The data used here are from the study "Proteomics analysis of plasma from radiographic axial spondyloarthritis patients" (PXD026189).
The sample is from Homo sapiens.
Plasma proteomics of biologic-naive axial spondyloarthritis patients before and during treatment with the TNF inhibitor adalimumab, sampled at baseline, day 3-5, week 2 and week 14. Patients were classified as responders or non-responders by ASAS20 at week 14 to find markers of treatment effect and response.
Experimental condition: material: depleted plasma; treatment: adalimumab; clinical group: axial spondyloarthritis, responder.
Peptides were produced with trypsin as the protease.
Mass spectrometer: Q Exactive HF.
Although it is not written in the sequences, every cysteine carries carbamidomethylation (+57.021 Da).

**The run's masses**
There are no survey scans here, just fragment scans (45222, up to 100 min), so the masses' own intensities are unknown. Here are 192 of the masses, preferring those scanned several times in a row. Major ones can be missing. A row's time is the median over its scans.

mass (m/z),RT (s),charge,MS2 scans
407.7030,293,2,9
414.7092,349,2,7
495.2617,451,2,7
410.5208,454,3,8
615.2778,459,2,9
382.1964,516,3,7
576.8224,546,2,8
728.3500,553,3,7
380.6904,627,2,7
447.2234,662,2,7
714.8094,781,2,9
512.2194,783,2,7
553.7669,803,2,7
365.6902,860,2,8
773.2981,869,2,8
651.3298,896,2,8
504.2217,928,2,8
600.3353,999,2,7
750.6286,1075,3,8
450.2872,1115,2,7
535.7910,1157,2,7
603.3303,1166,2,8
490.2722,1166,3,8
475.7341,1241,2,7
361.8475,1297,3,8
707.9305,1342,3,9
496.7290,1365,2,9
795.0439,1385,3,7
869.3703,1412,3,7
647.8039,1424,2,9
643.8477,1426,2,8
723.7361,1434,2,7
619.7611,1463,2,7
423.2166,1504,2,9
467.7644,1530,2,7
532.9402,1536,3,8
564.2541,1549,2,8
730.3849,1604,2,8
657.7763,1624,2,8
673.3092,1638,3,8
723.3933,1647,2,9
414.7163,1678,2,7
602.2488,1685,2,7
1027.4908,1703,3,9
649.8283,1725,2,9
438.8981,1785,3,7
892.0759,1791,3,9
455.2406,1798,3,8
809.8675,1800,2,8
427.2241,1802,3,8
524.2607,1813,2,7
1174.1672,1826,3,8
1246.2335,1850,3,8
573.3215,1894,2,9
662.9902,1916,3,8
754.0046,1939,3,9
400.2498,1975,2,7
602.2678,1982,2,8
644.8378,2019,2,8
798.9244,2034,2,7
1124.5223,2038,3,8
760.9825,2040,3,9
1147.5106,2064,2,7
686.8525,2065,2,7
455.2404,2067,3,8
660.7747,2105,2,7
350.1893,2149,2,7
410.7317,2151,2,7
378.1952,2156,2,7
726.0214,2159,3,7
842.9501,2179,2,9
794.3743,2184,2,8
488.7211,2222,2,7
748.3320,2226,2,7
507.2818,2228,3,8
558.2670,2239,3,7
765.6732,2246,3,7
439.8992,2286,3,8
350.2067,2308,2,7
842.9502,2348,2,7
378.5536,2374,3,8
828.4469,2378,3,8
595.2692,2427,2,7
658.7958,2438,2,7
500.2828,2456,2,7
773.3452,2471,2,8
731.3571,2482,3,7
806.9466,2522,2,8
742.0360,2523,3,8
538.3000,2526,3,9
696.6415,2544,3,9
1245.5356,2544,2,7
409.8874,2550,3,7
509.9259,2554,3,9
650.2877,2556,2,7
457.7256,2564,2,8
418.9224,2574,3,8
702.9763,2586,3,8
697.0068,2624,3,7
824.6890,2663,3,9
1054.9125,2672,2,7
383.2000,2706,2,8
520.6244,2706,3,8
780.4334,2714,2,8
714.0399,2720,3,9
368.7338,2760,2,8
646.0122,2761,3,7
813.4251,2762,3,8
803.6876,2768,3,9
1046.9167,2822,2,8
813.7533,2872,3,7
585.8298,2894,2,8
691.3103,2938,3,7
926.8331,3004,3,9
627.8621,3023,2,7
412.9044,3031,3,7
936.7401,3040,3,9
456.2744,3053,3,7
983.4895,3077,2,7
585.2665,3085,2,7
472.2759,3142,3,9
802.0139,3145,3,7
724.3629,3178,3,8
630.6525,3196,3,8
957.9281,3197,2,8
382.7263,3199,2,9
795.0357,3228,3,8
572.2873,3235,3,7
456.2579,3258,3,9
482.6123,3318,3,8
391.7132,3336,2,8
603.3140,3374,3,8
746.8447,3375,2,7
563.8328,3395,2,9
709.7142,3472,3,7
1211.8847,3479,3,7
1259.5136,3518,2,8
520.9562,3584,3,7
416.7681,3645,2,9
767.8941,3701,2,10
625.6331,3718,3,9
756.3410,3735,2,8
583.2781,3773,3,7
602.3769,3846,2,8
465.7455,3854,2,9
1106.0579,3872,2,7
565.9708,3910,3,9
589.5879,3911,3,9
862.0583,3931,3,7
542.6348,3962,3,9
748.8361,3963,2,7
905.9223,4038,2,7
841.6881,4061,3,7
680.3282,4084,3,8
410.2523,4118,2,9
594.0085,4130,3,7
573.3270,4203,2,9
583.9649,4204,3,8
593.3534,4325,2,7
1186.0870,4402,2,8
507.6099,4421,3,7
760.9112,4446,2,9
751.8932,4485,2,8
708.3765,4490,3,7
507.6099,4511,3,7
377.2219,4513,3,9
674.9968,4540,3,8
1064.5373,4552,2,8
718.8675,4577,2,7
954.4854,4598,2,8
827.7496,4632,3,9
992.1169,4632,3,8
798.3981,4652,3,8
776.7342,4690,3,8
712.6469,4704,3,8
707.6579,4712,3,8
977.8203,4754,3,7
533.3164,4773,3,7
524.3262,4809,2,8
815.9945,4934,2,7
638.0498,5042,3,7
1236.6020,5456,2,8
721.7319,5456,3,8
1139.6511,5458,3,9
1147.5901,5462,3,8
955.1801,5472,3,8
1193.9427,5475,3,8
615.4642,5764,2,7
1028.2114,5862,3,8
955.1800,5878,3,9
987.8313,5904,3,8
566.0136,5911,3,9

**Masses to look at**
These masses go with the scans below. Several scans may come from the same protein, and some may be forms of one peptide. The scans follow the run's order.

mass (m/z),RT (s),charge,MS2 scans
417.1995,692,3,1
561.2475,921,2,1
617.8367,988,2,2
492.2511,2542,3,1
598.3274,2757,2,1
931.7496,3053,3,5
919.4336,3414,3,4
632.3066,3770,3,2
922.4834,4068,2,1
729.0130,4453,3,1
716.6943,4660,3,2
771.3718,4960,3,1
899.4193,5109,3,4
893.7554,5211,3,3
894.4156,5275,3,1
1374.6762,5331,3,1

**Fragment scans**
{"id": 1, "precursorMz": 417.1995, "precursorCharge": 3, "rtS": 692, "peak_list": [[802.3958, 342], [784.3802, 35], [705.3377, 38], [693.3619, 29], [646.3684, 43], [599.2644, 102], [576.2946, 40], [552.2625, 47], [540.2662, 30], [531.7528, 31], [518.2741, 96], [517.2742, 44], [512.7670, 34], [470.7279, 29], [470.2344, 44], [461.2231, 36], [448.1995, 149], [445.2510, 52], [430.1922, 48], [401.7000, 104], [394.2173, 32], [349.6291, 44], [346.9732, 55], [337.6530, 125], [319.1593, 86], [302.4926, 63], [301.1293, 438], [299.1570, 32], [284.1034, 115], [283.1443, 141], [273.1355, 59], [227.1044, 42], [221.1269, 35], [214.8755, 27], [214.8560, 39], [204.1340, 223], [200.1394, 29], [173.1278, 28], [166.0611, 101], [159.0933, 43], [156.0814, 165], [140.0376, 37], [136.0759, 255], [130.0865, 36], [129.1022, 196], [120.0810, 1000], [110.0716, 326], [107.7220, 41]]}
Ion assignments: {"204.1340": "y2+ +GK", "319.1593": "y3+ +D", "576.2946": "y5+ +KE", "705.3377": "y6+ +E", "470.2344": "y8++ +HP", "448.1995": "b3+ +FYH", "337.6530": "b5++ +PE", "802.3958": "b6+ +K", "401.7000": "b6++", "129.1022": "y1-H2O+", "130.0865": "y1-NH3+", "461.2231": "y8-H2O++", "430.1922": "b3-H2O+", "784.3802": "b6-H2O+", "283.1443": "a2+", "227.1044": "internal PE", "273.1355": "internal YH-CO", "301.1293": "internal YH", "110.0716": "imm(H)", "120.0810": "imm(F)", "136.0759": "imm(Y)"}
Candidate sequences:
1. FYHPEKEDGK 99%

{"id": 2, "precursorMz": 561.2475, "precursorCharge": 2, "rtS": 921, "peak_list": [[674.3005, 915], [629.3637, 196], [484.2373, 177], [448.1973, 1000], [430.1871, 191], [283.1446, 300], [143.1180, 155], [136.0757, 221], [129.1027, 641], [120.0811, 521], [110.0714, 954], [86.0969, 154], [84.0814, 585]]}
Ion assignments: -
Candidate sequences: unknown

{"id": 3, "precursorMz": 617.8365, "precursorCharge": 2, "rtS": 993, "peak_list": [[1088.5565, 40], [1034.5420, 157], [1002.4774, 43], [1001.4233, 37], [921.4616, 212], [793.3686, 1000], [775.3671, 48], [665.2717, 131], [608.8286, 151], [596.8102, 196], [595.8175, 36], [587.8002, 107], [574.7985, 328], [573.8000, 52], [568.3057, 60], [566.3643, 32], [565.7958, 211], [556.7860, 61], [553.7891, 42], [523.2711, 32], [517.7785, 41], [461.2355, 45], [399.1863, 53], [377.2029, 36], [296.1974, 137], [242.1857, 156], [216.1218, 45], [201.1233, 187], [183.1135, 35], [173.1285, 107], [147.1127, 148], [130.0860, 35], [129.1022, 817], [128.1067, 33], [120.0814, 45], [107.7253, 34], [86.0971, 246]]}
Ion assignments: {"147.1127": "y1+ +K", "399.1863": "y3+ +TE[Cation:Na]", "793.3686": "y7+", "921.4616": "y8+ +K", "461.2355": "y8++", "1034.5420": "y9+ +I", "517.7785": "y9++", "568.3057": "y10++ +T", "201.1233": "b2+ +VT", "1088.5565": "b10+", "129.1022": "y1-H2O+", "130.0860": "y1-NH3+", "775.3671": "y7-H2O+", "183.1135": "b2-H2O+", "296.1974": "b3-H2O+", "173.1285": "a2+", "608.8286": "prec-H2O++", "242.1857": "internal IK", "86.0971": "imm(L/I)"}
Candidate sequences:
1. VTIKPAPETEK with a sodium ion in place of a proton (+21.982 Da); the site is not settled 90%

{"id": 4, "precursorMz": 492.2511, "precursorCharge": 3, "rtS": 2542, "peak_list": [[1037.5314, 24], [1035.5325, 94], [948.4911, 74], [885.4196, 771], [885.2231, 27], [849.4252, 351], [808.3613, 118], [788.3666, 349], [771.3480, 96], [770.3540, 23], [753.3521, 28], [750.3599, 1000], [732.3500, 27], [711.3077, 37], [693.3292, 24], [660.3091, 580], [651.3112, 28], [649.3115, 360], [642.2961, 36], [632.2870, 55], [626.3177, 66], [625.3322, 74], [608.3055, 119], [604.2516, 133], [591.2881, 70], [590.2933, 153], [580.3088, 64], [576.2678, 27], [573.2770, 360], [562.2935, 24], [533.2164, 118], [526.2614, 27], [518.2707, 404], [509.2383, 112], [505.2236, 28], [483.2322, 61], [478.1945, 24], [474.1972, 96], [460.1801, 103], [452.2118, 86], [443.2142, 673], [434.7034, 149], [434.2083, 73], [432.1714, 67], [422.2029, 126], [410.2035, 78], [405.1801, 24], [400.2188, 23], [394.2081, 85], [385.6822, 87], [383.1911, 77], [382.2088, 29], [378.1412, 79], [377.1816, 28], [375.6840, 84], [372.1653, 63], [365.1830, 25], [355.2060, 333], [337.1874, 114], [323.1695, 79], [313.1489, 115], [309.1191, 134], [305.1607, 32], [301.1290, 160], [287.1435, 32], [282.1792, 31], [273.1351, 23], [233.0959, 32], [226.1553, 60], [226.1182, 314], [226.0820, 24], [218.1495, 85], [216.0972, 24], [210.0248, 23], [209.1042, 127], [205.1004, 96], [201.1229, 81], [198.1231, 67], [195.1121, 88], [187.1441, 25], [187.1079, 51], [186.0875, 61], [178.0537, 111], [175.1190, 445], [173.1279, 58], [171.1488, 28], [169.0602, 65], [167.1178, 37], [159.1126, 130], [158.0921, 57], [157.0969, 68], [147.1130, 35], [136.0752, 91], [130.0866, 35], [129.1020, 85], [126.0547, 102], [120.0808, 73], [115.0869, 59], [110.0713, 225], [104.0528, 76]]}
Ion assignments: {"147.1130": "y1+ +K", "218.1495": "y2+ +A", "355.2060": "y3+ +H", "518.2707": "y4+ +Y", "649.3115": "y5+ +M", "750.3599": "y6+ +T", "375.6840": "y6++", "849.4252": "y7+ +V", "948.4911": "y8+ +V", "1035.5325": "y9+ +S", "625.3322": "y11++ +TL", "169.0602": "b2+ +GQ[Ammonia-loss]", "226.0820": "b3+ +G", "626.3177": "b7+", "129.1020": "y1-H2O+", "130.0866": "y1-NH3+", "201.1229": "y2-NH3+", "632.2870": "y5-NH3+", "732.3500": "y6-H2O+", "309.1191": "b4-H2O+", "422.2029": "b5-H2O+", "509.2383": "b6-H2O+", "608.3055": "b7-H2O+", "372.1653": "internal YHA", "383.1911": "internal Q[Ammonia-loss]GTL", "432.1714": "internal MYH", "533.2164": "internal TMYH", "104.0528": "imm(M)", "110.0713": "imm(H)", "136.0752": "imm(Y)"}
Candidate sequences:
1. GQ[Ammonia-loss]GTLSVVTMYHAK 65%

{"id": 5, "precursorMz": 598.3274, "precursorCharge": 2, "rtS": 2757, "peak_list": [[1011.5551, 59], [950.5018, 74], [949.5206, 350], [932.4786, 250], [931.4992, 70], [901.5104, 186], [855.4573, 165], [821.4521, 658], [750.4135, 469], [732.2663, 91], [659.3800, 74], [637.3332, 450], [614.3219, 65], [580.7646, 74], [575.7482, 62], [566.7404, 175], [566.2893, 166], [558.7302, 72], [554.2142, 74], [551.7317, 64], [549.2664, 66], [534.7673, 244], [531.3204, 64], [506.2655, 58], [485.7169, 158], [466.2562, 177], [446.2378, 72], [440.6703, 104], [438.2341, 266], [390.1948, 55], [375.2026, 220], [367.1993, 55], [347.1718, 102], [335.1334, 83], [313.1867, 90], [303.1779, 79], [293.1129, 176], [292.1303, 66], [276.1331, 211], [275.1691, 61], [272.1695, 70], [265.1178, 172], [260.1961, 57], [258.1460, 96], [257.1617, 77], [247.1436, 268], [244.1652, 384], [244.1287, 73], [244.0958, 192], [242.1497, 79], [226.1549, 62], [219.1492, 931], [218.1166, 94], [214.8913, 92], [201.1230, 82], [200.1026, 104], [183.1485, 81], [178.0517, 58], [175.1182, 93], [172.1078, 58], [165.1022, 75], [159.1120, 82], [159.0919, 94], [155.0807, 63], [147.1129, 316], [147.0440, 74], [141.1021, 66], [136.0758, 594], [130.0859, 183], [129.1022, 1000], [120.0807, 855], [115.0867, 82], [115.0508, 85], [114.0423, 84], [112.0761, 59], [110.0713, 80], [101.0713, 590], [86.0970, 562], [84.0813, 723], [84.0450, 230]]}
Ion assignments: {"147.1129": "y1+ +K", "275.1691": "y2+ +Q", "438.2341": "y3+ +Y", "566.2893": "y4+ +Q", "637.3332": "y5+ +A", "750.4135": "y6+ +L", "821.4521": "y7+ +A", "949.5206": "y8+ +Q", "247.1436": "b2+ +VF", "375.2026": "b3+ +Q", "446.2378": "b4+ +A", "129.1022": "y1-H2O+", "130.0859": "y1-NH3+", "257.1617": "y2-H2O+", "258.1460": "y2-NH3+", "549.2664": "y4-NH3+", "367.1993": "y6-NH3++", "932.4786": "y8-NH3+", "219.1492": "a2+", "172.1078": "internal QA-CO", "200.1026": "internal QA", "276.1331": "internal FQ", "292.1303": "internal QY", "313.1867": "internal QAL", "347.1718": "internal FQA", "84.0450": "imm(Q-NH3)", "84.0813": "imm(K-NH3)", "86.0970": "imm(L/I)", "101.0713": "imm(Q)", "120.0807": "imm(F)", "136.0758": "imm(Y)"}
Candidate sequences:
1. VFQALAQYQK 99%

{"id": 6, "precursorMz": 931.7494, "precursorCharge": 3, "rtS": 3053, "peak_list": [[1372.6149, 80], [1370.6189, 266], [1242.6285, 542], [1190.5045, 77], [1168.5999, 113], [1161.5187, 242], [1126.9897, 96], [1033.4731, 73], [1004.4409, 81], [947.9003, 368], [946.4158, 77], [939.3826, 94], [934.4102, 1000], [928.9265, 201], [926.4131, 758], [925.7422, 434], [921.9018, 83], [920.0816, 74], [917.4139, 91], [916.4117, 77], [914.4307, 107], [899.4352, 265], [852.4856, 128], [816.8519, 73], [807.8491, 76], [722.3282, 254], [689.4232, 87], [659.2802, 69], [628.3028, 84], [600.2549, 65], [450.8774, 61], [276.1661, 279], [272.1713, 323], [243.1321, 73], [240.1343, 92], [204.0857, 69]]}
Ion assignments: {"276.1661": "y2+ +TR", "722.3282": "y6+", "934.4102": "y8+ +PD", "1033.4731": "y9+ +V", "1161.5187": "y10+ +Q", "947.9003": "y17++", "1004.4409": "y18++ +I", "1190.5045": "y21++ +KED", "899.4352": "b8+", "659.2802": "b12++", "816.8519": "b15++ +LSD", "916.4117": "y8-H2O+", "939.3826": "y17-NH3++", "807.8491": "b15-H2O++", "921.9018": "b17-NH3++", "925.7422": "prec-H2O+++"}
Candidate sequences:
1. EGVQKEDIPPADLSDQVPDTESETR and a calcium ion in place of two protons (+37.947 Da), position not fixed by the fragments 40%

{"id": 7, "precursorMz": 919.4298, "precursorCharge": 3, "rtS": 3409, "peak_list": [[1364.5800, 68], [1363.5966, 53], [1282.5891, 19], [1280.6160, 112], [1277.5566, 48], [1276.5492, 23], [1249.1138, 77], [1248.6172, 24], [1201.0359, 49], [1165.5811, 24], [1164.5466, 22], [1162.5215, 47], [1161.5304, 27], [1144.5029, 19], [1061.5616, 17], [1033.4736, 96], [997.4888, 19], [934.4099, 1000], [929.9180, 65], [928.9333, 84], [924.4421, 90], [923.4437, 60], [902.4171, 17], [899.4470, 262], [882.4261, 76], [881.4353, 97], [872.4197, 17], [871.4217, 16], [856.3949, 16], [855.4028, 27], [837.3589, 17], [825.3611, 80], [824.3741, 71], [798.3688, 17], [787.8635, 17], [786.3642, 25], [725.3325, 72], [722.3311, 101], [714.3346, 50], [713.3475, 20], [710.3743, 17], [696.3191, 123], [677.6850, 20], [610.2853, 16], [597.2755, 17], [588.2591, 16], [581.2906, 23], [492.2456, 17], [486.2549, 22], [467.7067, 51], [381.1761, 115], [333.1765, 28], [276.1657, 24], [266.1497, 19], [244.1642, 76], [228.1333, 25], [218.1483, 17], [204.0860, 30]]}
Ion assignments: {"276.1657": "y2+ +TR", "492.2456": "y4+ +SE", "722.3311": "y6+ +TE", "837.3589": "y7+ +D", "934.4099": "y8+ +P", "467.7067": "y8++", "1033.4736": "y9+ +V", "1162.5215": "y10+ +Q[Deamidated]", "1277.5566": "y11+ +D", "1364.5800": "y12+ +S", "786.3642": "b7+", "899.4470": "b8+ +I", "1144.5029": "y10-H2O+", "881.4353": "b8-H2O+", "882.4261": "b8-NH3+", "1282.5891": "b24-H2O++", "228.1333": "internal VQ", "266.1497": "internal PPA", "381.1761": "internal PPAD", "486.2549": "internal KEDI", "581.2906": "internal PPADLS"}
Candidate sequences:
1. EGVQKEDIPPADLSDQ[Deamidated]VPDTESETR 30%
2. EGVQKEDIPPADLSDQVPDTESETR isolated at M+1 15%

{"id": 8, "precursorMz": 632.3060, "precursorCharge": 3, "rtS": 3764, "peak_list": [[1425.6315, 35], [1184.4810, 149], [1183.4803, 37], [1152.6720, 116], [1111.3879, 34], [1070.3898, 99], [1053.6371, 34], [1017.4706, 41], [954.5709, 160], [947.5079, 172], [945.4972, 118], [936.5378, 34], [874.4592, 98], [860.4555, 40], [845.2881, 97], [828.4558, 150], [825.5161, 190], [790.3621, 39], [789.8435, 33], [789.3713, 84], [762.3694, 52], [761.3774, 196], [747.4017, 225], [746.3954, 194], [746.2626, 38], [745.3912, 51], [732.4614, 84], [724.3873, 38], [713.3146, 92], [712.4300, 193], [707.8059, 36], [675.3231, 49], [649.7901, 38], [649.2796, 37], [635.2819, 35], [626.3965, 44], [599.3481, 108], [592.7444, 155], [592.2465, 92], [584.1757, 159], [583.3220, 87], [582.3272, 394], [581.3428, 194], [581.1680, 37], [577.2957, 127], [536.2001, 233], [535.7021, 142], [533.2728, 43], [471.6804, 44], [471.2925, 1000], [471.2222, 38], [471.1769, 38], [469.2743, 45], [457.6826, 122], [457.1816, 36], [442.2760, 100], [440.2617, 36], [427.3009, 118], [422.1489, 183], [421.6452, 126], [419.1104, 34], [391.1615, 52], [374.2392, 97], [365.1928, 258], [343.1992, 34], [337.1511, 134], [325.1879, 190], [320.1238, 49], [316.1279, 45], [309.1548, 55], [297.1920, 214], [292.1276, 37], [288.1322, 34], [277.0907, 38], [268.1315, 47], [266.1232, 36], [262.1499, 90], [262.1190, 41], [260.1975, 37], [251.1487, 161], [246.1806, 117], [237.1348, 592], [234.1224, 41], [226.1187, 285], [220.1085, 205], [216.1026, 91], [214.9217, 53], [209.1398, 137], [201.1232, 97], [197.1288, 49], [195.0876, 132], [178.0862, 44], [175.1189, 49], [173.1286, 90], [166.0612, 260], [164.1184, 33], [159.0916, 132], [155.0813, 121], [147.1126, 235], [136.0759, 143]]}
Ion assignments: -
Candidate sequences: no reliable match

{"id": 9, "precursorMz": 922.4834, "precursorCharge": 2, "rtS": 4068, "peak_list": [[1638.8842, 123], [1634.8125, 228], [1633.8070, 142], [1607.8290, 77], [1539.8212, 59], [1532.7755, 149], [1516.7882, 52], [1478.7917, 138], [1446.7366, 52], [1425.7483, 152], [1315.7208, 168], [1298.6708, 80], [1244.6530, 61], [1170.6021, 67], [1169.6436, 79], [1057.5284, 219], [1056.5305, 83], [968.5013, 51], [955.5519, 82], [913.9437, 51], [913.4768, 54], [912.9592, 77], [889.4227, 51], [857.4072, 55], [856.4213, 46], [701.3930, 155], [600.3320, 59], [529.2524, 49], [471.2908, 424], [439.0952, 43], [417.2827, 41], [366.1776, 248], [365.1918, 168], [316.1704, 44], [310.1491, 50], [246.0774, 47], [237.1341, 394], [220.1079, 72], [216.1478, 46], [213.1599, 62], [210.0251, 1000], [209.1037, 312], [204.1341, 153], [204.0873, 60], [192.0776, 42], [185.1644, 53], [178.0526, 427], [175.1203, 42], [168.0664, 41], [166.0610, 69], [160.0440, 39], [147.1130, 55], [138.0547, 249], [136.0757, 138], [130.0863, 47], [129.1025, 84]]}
Ion assignments: {"147.1130": "y1+ +K", "471.2908": "y5+", "600.3320": "y6+ +Q[Deamidated]", "955.5519": "y9+ +ELI", "1315.7208": "y12+ +FNV", "1478.7917": "y13+ +Y", "1607.8290": "y14+ +Q[Deamidated]", "237.1341": "b2+ +VH", "366.1776": "b3+ +Q[Deamidated]", "889.4227": "b7+", "1244.6530": "b10+ +ELI", "129.1025": "y1-H2O+", "130.0863": "y1-NH3+", "913.4768": "prec-H2O++", "136.0757": "imm(Y)"}
Candidate sequences:
1. VHQ[Deamidated]YFNVELIQ[Deamidated]PGAVK 90%

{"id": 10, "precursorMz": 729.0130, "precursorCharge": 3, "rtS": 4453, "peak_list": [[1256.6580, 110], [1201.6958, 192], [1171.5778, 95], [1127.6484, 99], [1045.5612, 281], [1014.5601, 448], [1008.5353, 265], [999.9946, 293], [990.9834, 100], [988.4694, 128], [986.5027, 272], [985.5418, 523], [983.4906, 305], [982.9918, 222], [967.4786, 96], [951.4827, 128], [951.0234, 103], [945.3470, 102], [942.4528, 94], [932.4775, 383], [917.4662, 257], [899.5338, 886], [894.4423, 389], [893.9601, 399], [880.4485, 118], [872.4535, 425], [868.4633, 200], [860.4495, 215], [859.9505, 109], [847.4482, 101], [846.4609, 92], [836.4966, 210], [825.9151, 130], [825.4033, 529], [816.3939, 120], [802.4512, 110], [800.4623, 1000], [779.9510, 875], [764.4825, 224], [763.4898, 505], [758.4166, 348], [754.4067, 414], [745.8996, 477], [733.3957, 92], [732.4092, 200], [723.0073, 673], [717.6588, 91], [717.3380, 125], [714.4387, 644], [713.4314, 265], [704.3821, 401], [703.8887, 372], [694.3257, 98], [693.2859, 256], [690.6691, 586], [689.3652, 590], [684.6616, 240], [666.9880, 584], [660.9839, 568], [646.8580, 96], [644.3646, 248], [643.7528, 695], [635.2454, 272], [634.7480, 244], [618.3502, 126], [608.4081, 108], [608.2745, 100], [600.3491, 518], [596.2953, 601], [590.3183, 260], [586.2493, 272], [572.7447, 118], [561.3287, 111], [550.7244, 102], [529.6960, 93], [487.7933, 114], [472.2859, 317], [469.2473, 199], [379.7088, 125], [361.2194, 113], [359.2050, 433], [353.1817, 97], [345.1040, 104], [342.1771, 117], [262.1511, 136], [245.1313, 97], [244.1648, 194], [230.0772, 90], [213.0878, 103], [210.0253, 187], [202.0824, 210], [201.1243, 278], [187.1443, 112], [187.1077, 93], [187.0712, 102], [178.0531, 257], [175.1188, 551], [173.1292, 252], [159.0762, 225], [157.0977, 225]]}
Ion assignments: {"175.1188": "y1+ +R", "262.1511": "y2+ +S", "359.2050": "y3+ +P", "472.2859": "y4+ +L", "600.3491": "y5+ +Q", "713.4314": "y6+ +L", "800.4623": "y7+ +S", "899.5338": "y8+ +V", "1014.5601": "y9+ +D", "1127.6484": "y10+ +L", "825.4033": "y14++", "893.9601": "y15++ +H", "999.9946": "y17++ +PD", "690.6691": "y18+++ +A", "187.0712": "b2+ +DA", "529.6960": "b9++", "586.2493": "b10++ +L", "643.7528": "b11++ +D", "693.2859": "b12++ +V", "342.1771": "y3-NH3+", "942.4528": "y16-H2O++", "990.9834": "y17-H2O++", "634.7480": "b11-H2O++", "635.2454": "b11-NH3++", "159.0762": "a2+", "723.0073": "prec-H2O+++"}
Candidate sequences:
1. DAPDHQELNLDVSLQLPSR with a potassium ion in place of a proton (+37.956 Da); the site is not settled 90%

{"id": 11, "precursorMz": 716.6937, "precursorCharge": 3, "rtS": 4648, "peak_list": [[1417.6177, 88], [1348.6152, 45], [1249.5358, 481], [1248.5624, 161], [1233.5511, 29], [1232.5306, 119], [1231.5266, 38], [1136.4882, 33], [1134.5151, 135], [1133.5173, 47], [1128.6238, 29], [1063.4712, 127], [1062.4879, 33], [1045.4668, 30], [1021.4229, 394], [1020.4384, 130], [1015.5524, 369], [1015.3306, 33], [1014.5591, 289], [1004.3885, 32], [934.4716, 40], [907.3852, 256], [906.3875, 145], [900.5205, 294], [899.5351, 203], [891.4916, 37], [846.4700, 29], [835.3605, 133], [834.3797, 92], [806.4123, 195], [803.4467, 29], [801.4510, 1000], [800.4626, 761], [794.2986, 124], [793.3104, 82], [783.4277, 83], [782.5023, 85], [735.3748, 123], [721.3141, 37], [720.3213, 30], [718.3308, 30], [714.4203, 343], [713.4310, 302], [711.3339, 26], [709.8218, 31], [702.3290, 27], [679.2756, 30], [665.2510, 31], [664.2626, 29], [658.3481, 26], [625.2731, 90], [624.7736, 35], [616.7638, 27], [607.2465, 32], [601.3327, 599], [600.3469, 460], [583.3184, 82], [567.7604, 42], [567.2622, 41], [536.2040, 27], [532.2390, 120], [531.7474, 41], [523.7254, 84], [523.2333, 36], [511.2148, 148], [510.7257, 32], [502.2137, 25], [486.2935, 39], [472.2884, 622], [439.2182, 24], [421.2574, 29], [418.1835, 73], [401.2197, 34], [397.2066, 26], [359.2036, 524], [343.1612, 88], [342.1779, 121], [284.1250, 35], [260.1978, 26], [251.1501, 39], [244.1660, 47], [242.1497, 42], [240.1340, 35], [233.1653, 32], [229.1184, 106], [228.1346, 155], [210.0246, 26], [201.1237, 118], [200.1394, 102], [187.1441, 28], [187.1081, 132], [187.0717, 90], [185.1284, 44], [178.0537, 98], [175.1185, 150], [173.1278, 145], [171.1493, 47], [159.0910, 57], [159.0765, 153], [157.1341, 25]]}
Relative to scan 10, this peptide measures about 36.96 Da lighter. The peaks in common include that scan's y1+, y3+, y4+, y5+, y6+, y7+, y8+ and y9+. Moved by the same mass, divided by the ion's charge: scan 10's b9++ to 511.2148, b10++ to 567.7604, b11++ to 625.2731.
Ion assignments: {"175.1185": "y1+ +R", "359.2036": "y3+ +PS", "472.2884": "y4+ +L", "600.3469": "y5+ +Q", "713.4310": "y6+ +L", "800.4626": "y7+ +S", "899.5351": "y8+ +V", "1014.5591": "y9+ +D", "187.0717": "b2+ +DA", "284.1250": "b3+ +P", "536.2040": "b5+ +DH", "665.2510": "b6+ +Q[Deamidated]", "794.2986": "b7+ +E", "907.3852": "b8+ +L", "1021.4229": "b9+ +N", "511.2148": "b9++", "1134.5151": "b10+ +L", "567.7604": "b10++", "1249.5358": "b11+ +D", "625.2731": "b11++", "1348.6152": "b12+ +V", "718.3308": "b13++ +S", "342.1779": "y3-NH3+", "228.1346": "y4-NH3++", "583.3184": "y5-NH3+", "783.4277": "y7-NH3+", "1004.3885": "b9-NH3+", "502.2137": "b9-H2O++", "1231.5266": "b11-H2O+", "616.7638": "b11-NH3++", "1417.6177": "b13-H2O+", "159.0765": "a2+", "173.1278": "internal SL-CO", "187.1081": "internal VS", "201.1237": "internal SL", "229.1184": "internal LD", "242.1497": "internal LQ", "343.1612": "internal NLD", "721.3141": "internal PDHQ[Deamidated]EL"}
Candidate sequences:
1. DAPDHQ[Deamidated]ELNLDVSLQLPSR 90%
2. DAPDHQELN[Deamidated]LDVSLQLPSR 5%

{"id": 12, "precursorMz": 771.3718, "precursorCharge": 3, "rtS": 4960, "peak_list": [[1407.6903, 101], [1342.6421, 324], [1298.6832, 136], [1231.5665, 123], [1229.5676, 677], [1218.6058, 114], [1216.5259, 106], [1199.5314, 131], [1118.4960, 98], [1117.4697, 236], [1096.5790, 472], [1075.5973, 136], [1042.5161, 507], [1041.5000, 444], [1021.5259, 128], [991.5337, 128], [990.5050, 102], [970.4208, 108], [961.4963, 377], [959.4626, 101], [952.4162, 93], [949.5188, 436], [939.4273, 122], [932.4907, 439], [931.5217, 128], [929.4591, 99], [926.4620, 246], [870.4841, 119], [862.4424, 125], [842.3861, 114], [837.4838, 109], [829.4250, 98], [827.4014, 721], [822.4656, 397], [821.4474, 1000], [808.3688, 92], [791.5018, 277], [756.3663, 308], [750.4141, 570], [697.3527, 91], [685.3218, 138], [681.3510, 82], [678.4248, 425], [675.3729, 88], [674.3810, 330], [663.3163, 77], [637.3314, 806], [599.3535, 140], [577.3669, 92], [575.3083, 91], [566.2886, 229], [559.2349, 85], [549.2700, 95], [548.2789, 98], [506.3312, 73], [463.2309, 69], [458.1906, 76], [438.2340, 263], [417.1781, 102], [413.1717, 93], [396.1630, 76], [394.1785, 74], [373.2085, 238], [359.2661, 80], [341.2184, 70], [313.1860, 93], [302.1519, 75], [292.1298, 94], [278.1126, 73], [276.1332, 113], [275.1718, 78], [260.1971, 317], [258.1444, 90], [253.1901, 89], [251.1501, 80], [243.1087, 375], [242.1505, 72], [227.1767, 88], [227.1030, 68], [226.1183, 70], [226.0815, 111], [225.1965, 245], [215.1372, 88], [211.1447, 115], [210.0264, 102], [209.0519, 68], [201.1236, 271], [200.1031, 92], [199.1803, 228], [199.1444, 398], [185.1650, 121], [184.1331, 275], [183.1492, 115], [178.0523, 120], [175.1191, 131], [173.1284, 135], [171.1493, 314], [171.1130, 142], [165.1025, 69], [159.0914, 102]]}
Compared with scan 5, the neutral mass is about 1116.45 Da heavier. Recurring here: scan 5's y2+, y3+, y4+, y5+, y6+, y7+ and y8+.
Ion assignments: {"275.1718": "y2+ +QK", "438.2340": "y3+ +Y", "566.2886": "y4+ +Q", "637.3314": "y5+ +A", "750.4141": "y6+ +L", "821.4474": "y7+ +A", "949.5188": "y8+ +Q", "1096.5790": "y9+ +F", "278.1126": "b3+ +GGY", "970.4208": "b10+", "1117.4697": "b11+ +M[Oxidation]", "1216.5259": "b12+ +V", "258.1444": "y2-NH3+", "548.2789": "y4-H2O+", "549.2700": "y4-NH3+", "932.4907": "y8-NH3+", "952.4162": "b10-H2O+", "313.1860": "internal QAL", "394.1785": "internal FM[Oxidation]V"}
Candidate sequences:
1. GGYGSTQATFM[Oxidation]VFQALAQYQK 99%

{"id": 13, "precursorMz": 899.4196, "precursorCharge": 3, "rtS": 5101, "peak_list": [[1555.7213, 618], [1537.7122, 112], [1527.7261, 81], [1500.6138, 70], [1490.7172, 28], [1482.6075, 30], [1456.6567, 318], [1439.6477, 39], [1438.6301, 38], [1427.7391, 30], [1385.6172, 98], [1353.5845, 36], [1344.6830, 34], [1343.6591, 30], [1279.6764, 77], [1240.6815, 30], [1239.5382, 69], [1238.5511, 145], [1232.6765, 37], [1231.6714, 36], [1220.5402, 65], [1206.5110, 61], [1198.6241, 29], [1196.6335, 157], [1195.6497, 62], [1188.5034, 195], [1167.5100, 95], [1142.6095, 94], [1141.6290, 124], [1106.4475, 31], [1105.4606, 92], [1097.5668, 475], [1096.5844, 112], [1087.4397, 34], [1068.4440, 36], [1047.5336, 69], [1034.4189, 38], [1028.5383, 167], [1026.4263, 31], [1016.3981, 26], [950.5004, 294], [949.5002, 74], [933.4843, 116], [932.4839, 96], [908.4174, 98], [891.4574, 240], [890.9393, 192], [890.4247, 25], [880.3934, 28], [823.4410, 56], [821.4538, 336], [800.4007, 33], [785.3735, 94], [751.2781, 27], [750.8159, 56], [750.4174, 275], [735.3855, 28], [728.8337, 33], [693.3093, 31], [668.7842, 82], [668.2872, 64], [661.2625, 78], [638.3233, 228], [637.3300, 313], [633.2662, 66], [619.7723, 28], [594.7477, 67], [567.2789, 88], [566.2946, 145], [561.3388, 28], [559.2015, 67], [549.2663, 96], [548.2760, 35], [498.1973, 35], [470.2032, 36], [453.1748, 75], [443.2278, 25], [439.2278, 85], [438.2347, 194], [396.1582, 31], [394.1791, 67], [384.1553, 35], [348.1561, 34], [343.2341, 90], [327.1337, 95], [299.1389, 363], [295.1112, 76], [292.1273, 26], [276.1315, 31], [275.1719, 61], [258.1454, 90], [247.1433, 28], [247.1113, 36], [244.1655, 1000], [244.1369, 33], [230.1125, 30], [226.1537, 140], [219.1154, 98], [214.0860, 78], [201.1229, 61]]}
Compared with scan 12, this peptide measures about 384.14 Da heavier. The peaks in common include that scan's y2+, y3+, y4+, y5+, y6+ and y7+.
Ion assignments: {"275.1719": "y2+ +QK", "438.2347": "y3+ +Y", "566.2946": "y4+ +Q", "637.3300": "y5+ +A", "750.4174": "y6+ +L", "821.4538": "y7+ +A", "950.5004": "y8+ +Q[Deamidated]", "1097.5668": "y9+ +F", "1196.6335": "y10+ +V", "1343.6591": "y11+ +M[Oxidation]", "327.1337": "b2+ +YY", "384.1553": "b3+ +G", "498.1973": "b5+ +GG", "661.2625": "b6+ +Y", "1034.4189": "b10+", "1105.4606": "b11+ +A", "1206.5110": "b12+ +T", "1353.5845": "b13+ +F", "1500.6138": "b14+ +M[Oxidation]", "258.1454": "y2-NH3+", "549.2663": "y4-NH3+", "1279.6764": "y11-CH4SO+", "1087.4397": "b11-H2O+", "1188.5034": "b12-H2O+", "1482.6075": "b14-H2O+", "299.1389": "a2+", "470.2032": "a5+", "633.2662": "a6+", "348.1561": "internal FQ[Deamidated]A", "394.1791": "internal FM[Oxidation]V", "396.1582": "internal TFM[Oxidation]"}
Candidate sequences:
1. YYGGGYGSTQATFM[Oxidation]VFQ[Deamidated]ALAQYQK 98%

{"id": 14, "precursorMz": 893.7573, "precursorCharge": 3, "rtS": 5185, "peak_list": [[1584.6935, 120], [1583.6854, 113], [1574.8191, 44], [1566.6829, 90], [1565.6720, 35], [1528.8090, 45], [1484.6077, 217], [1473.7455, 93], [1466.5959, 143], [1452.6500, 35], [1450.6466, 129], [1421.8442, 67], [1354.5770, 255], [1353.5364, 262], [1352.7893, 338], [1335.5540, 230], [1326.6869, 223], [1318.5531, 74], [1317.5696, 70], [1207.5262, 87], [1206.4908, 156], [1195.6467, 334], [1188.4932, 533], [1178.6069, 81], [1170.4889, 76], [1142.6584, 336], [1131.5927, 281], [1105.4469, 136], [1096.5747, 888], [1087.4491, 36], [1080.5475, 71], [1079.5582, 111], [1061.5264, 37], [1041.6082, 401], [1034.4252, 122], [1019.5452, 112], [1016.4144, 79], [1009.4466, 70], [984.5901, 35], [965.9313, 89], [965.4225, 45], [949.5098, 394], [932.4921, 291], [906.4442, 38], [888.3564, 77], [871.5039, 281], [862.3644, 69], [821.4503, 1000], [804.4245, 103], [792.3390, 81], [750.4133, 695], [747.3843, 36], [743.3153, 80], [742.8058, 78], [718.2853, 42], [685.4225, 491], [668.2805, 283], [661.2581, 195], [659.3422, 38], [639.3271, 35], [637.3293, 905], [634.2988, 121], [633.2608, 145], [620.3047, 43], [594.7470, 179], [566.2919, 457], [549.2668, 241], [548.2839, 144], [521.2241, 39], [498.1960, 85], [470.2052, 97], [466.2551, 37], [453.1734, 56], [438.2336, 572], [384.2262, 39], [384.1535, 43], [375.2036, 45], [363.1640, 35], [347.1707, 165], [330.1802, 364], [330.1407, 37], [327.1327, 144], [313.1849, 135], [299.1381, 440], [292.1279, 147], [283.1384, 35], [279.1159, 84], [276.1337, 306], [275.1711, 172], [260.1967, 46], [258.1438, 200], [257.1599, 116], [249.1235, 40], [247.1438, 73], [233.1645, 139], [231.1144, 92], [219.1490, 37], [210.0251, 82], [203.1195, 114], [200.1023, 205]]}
Against scan 5, the neutral mass is about 1483.61 Da heavier. The peaks in common include that scan's y2+, y3+, y4+, y5+, y6+, y7+ and y8+.
Ion assignments: {"275.1711": "y2+ +QK", "438.2336": "y3+ +Y", "566.2919": "y4+ +Q", "637.3293": "y5+ +A", "750.4133": "y6+ +L", "821.4503": "y7+ +A", "949.5098": "y8+ +Q", "1096.5747": "y9+ +F", "1195.6467": "y10+ +V", "1326.6869": "y11+ +M", "1473.7455": "y12+ +F", "1574.8191": "y13+ +T", "327.1327": "b2+ +YY", "384.1535": "b3+ +G", "498.1960": "b5+ +GG", "661.2581": "b6+ +Y", "718.2853": "b7+ +G", "1034.4252": "b10+ +STQ", "1105.4469": "b11+ +A", "1206.4908": "b12+ +T", "1484.6077": "b14+ +FM", "1583.6854": "b15+ +V", "257.1599": "y2-H2O+", "258.1438": "y2-NH3+", "548.2839": "y4-H2O+", "549.2668": "y4-NH3+", "620.3047": "y5-NH3+", "804.4245": "y7-NH3+", "932.4921": "y8-NH3+", "1079.5582": "y9-NH3+", "1178.6069": "y10-NH3+", "888.3564": "b9-H2O+", "1016.4144": "b10-H2O+", "1087.4491": "b11-H2O+", "1188.4932": "b12-H2O+", "1335.5540": "b13-H2O+", "1466.5959": "b14-H2O+", "1565.6720": "b15-H2O+", "299.1381": "a2+", "470.2052": "a5+", "633.2608": "a6+", "200.1023": "internal QA", "203.1195": "internal MV-CO", "219.1490": "internal VF-CO", "231.1144": "internal MV", "247.1438": "internal VF", "249.1235": "internal TF", "276.1337": "internal FQ", "279.1159": "internal FM", "292.1279": "internal QY", "313.1849": "internal QAL", "347.1707": "internal FQA", "363.1640": "internal AQY", "375.2036": "internal VFQ", "384.2262": "internal QALA", "1584.6935": "b15+ M+1"}
Candidate sequences:
1. YYGGGYGSTQATFMVFQALAQYQK 99%

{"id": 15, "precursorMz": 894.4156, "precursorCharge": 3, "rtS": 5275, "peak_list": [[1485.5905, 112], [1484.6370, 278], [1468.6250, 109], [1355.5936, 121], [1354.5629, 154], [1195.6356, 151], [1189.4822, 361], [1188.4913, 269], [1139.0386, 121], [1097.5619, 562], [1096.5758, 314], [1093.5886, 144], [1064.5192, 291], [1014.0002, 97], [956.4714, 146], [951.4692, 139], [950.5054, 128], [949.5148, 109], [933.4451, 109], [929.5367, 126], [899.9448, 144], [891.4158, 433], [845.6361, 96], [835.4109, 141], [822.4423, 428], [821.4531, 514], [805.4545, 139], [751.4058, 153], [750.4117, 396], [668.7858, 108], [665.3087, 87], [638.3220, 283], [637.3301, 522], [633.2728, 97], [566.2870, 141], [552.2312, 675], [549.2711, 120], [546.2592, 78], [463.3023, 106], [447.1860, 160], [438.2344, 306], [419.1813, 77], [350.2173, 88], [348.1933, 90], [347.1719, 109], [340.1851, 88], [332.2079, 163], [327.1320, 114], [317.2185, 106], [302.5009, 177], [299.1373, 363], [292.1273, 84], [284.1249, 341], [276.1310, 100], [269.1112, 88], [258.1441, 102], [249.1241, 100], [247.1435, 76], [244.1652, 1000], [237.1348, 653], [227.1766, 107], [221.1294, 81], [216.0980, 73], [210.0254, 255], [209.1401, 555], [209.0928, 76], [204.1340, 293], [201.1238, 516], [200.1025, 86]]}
Ion assignments: {"438.2344": "y3+ +YQK", "566.2870": "y4+ +Q", "637.3301": "y5+ +A", "750.4117": "y6+ +L", "821.4531": "y7+ +A", "949.5148": "y8+ +Q", "1096.5758": "y9+ +F", "1195.6356": "y10+ +V", "327.1320": "b2+ +YY", "1354.5629": "b13+", "1485.5905": "b14+ +M", "258.1441": "y2-NH3+", "549.2711": "y4-NH3+", "1189.4822": "b12-H2O+", "299.1373": "a2+", "347.1719": "internal FQA"}
Candidate sequences:
1. YYGGGYGSTQ[Deamidated]ATFMVFQALAQYQK isolated at M+1 70%
2. YYGGGYGSTQATFMVFQ[Deamidated]ALAQYQK isolated at M+1 15%
3. YYGGGYGSTQ[Deamidated]ATFMVFQ[Deamidated]ALAQYQK 5%

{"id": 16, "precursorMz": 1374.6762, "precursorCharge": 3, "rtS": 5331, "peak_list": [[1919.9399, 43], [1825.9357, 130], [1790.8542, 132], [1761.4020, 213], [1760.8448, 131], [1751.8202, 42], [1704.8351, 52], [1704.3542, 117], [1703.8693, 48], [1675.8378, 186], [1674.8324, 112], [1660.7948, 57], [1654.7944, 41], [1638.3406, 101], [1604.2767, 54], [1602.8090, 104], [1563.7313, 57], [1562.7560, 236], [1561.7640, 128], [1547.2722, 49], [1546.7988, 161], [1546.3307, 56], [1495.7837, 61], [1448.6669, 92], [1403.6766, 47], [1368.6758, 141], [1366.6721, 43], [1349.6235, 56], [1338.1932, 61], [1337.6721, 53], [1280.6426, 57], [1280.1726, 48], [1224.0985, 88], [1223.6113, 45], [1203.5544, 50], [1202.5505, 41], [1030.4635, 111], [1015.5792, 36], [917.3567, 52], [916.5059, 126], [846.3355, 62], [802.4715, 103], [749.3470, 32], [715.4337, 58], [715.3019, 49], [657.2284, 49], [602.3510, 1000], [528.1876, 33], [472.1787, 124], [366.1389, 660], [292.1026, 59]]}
Ion assignments: {"602.3510": "y6+", "715.4337": "y7+ +L", "802.4715": "y8+ +S", "916.5059": "y9+ +N", "1015.5792": "y10+ +V", "1562.7560": "y14+", "1675.8378": "y15+ +I", "1790.8542": "y16+ +D", "1337.6721": "y24++", "1546.7988": "y28++", "1704.3542": "y31++ +MAL", "1825.9357": "y33++ +KD", "472.1787": "b4+", "715.3019": "b6+ +KD", "846.3355": "b7+ +M", "1030.4635": "b9+ +AL", "1202.5505": "b11+ +TA", "1349.6235": "b12+ +F", "1448.6669": "b13+ +V", "1561.7640": "b14+ +L", "1674.8324": "b15+ +I", "1224.0985": "b22++", "1280.6426": "b23++ +I", "1660.7948": "b29++", "1760.8448": "b31++ +SL", "1751.8202": "b31-H2O++", "1368.6758": "prec-H2O+++", "1203.5544": "b11+ M+1"}
Candidate sequences:
1. NNNEKDMALTAFVLISLQ[Deamidated]EAKDICEEQ[Deamidated]VNSLPGSITK 50%
2. NNNEKDMALTAFVLISLQEAKDICEEQ[Deamidated]VNSLPGSITK isolated at M+1 35%

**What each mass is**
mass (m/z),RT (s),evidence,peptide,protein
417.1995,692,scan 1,FYHPEKEDGK,C3
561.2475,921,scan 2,unlabelled,-
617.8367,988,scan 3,"VTIKPAPETEK, carrying a sodium ion in place of a proton (+21.982 Da) at an undetermined site",C3
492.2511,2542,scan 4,GQ[Ammonia-loss]GTLSVVTMYHAK (uncertain),"C3, if the peptide is right"
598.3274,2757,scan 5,VFQALAQYQK,C3
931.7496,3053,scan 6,EGVQKEDIPPADLSDQVPDTESETR with a calcium ion in place of two protons (+37.947 Da) (unlocalised) (only a guess),"C3, if the peptide is right"
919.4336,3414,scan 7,EGVQKEDIPPADLSDQ[Deamidated]VPDTESETR (only a guess),"C3, if the peptide is right"
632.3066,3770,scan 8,unlabelled,-
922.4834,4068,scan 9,VHQ[Deamidated]YFNVELIQ[Deamidated]PGAVK,C3
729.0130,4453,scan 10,DAPDHQELNLDVSLQLPSR with a potassium ion in place of a proton (+37.956 Da) (unlocalised),C3
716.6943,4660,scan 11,DAPDHQ[Deamidated]ELNLDVSLQLPSR (site uncertain),C3
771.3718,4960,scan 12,GGYGSTQATFM[Oxidation]VFQALAQYQK,C3
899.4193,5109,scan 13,YYGGGYGSTQATFM[Oxidation]VFQ[Deamidated]ALAQYQK,C3
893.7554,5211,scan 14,YYGGGYGSTQATFMVFQALAQYQK,C3
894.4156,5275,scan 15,YYGGGYGSTQ[Deamidated]ATFMVFQALAQYQK isolated at M+1 (uncertain),C3
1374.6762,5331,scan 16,NNNEKDMALTAFVLISLQ[Deamidated]EAKDICEEQ[Deamidated]VNSLPGSITK (only a guess),"C3, if the peptide is right"

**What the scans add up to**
- Scans 1, 3, 5, 9, 10, 11, 12, 13, 14 and 15: 7 peptides of Complement C3 (C3, P01024). These scans cover residues 1261-1303, 1365-1375, 1463-1478 and 1492-1501 of its 1663 residues. Scans 4, 6, 7 and 16 may belong here too.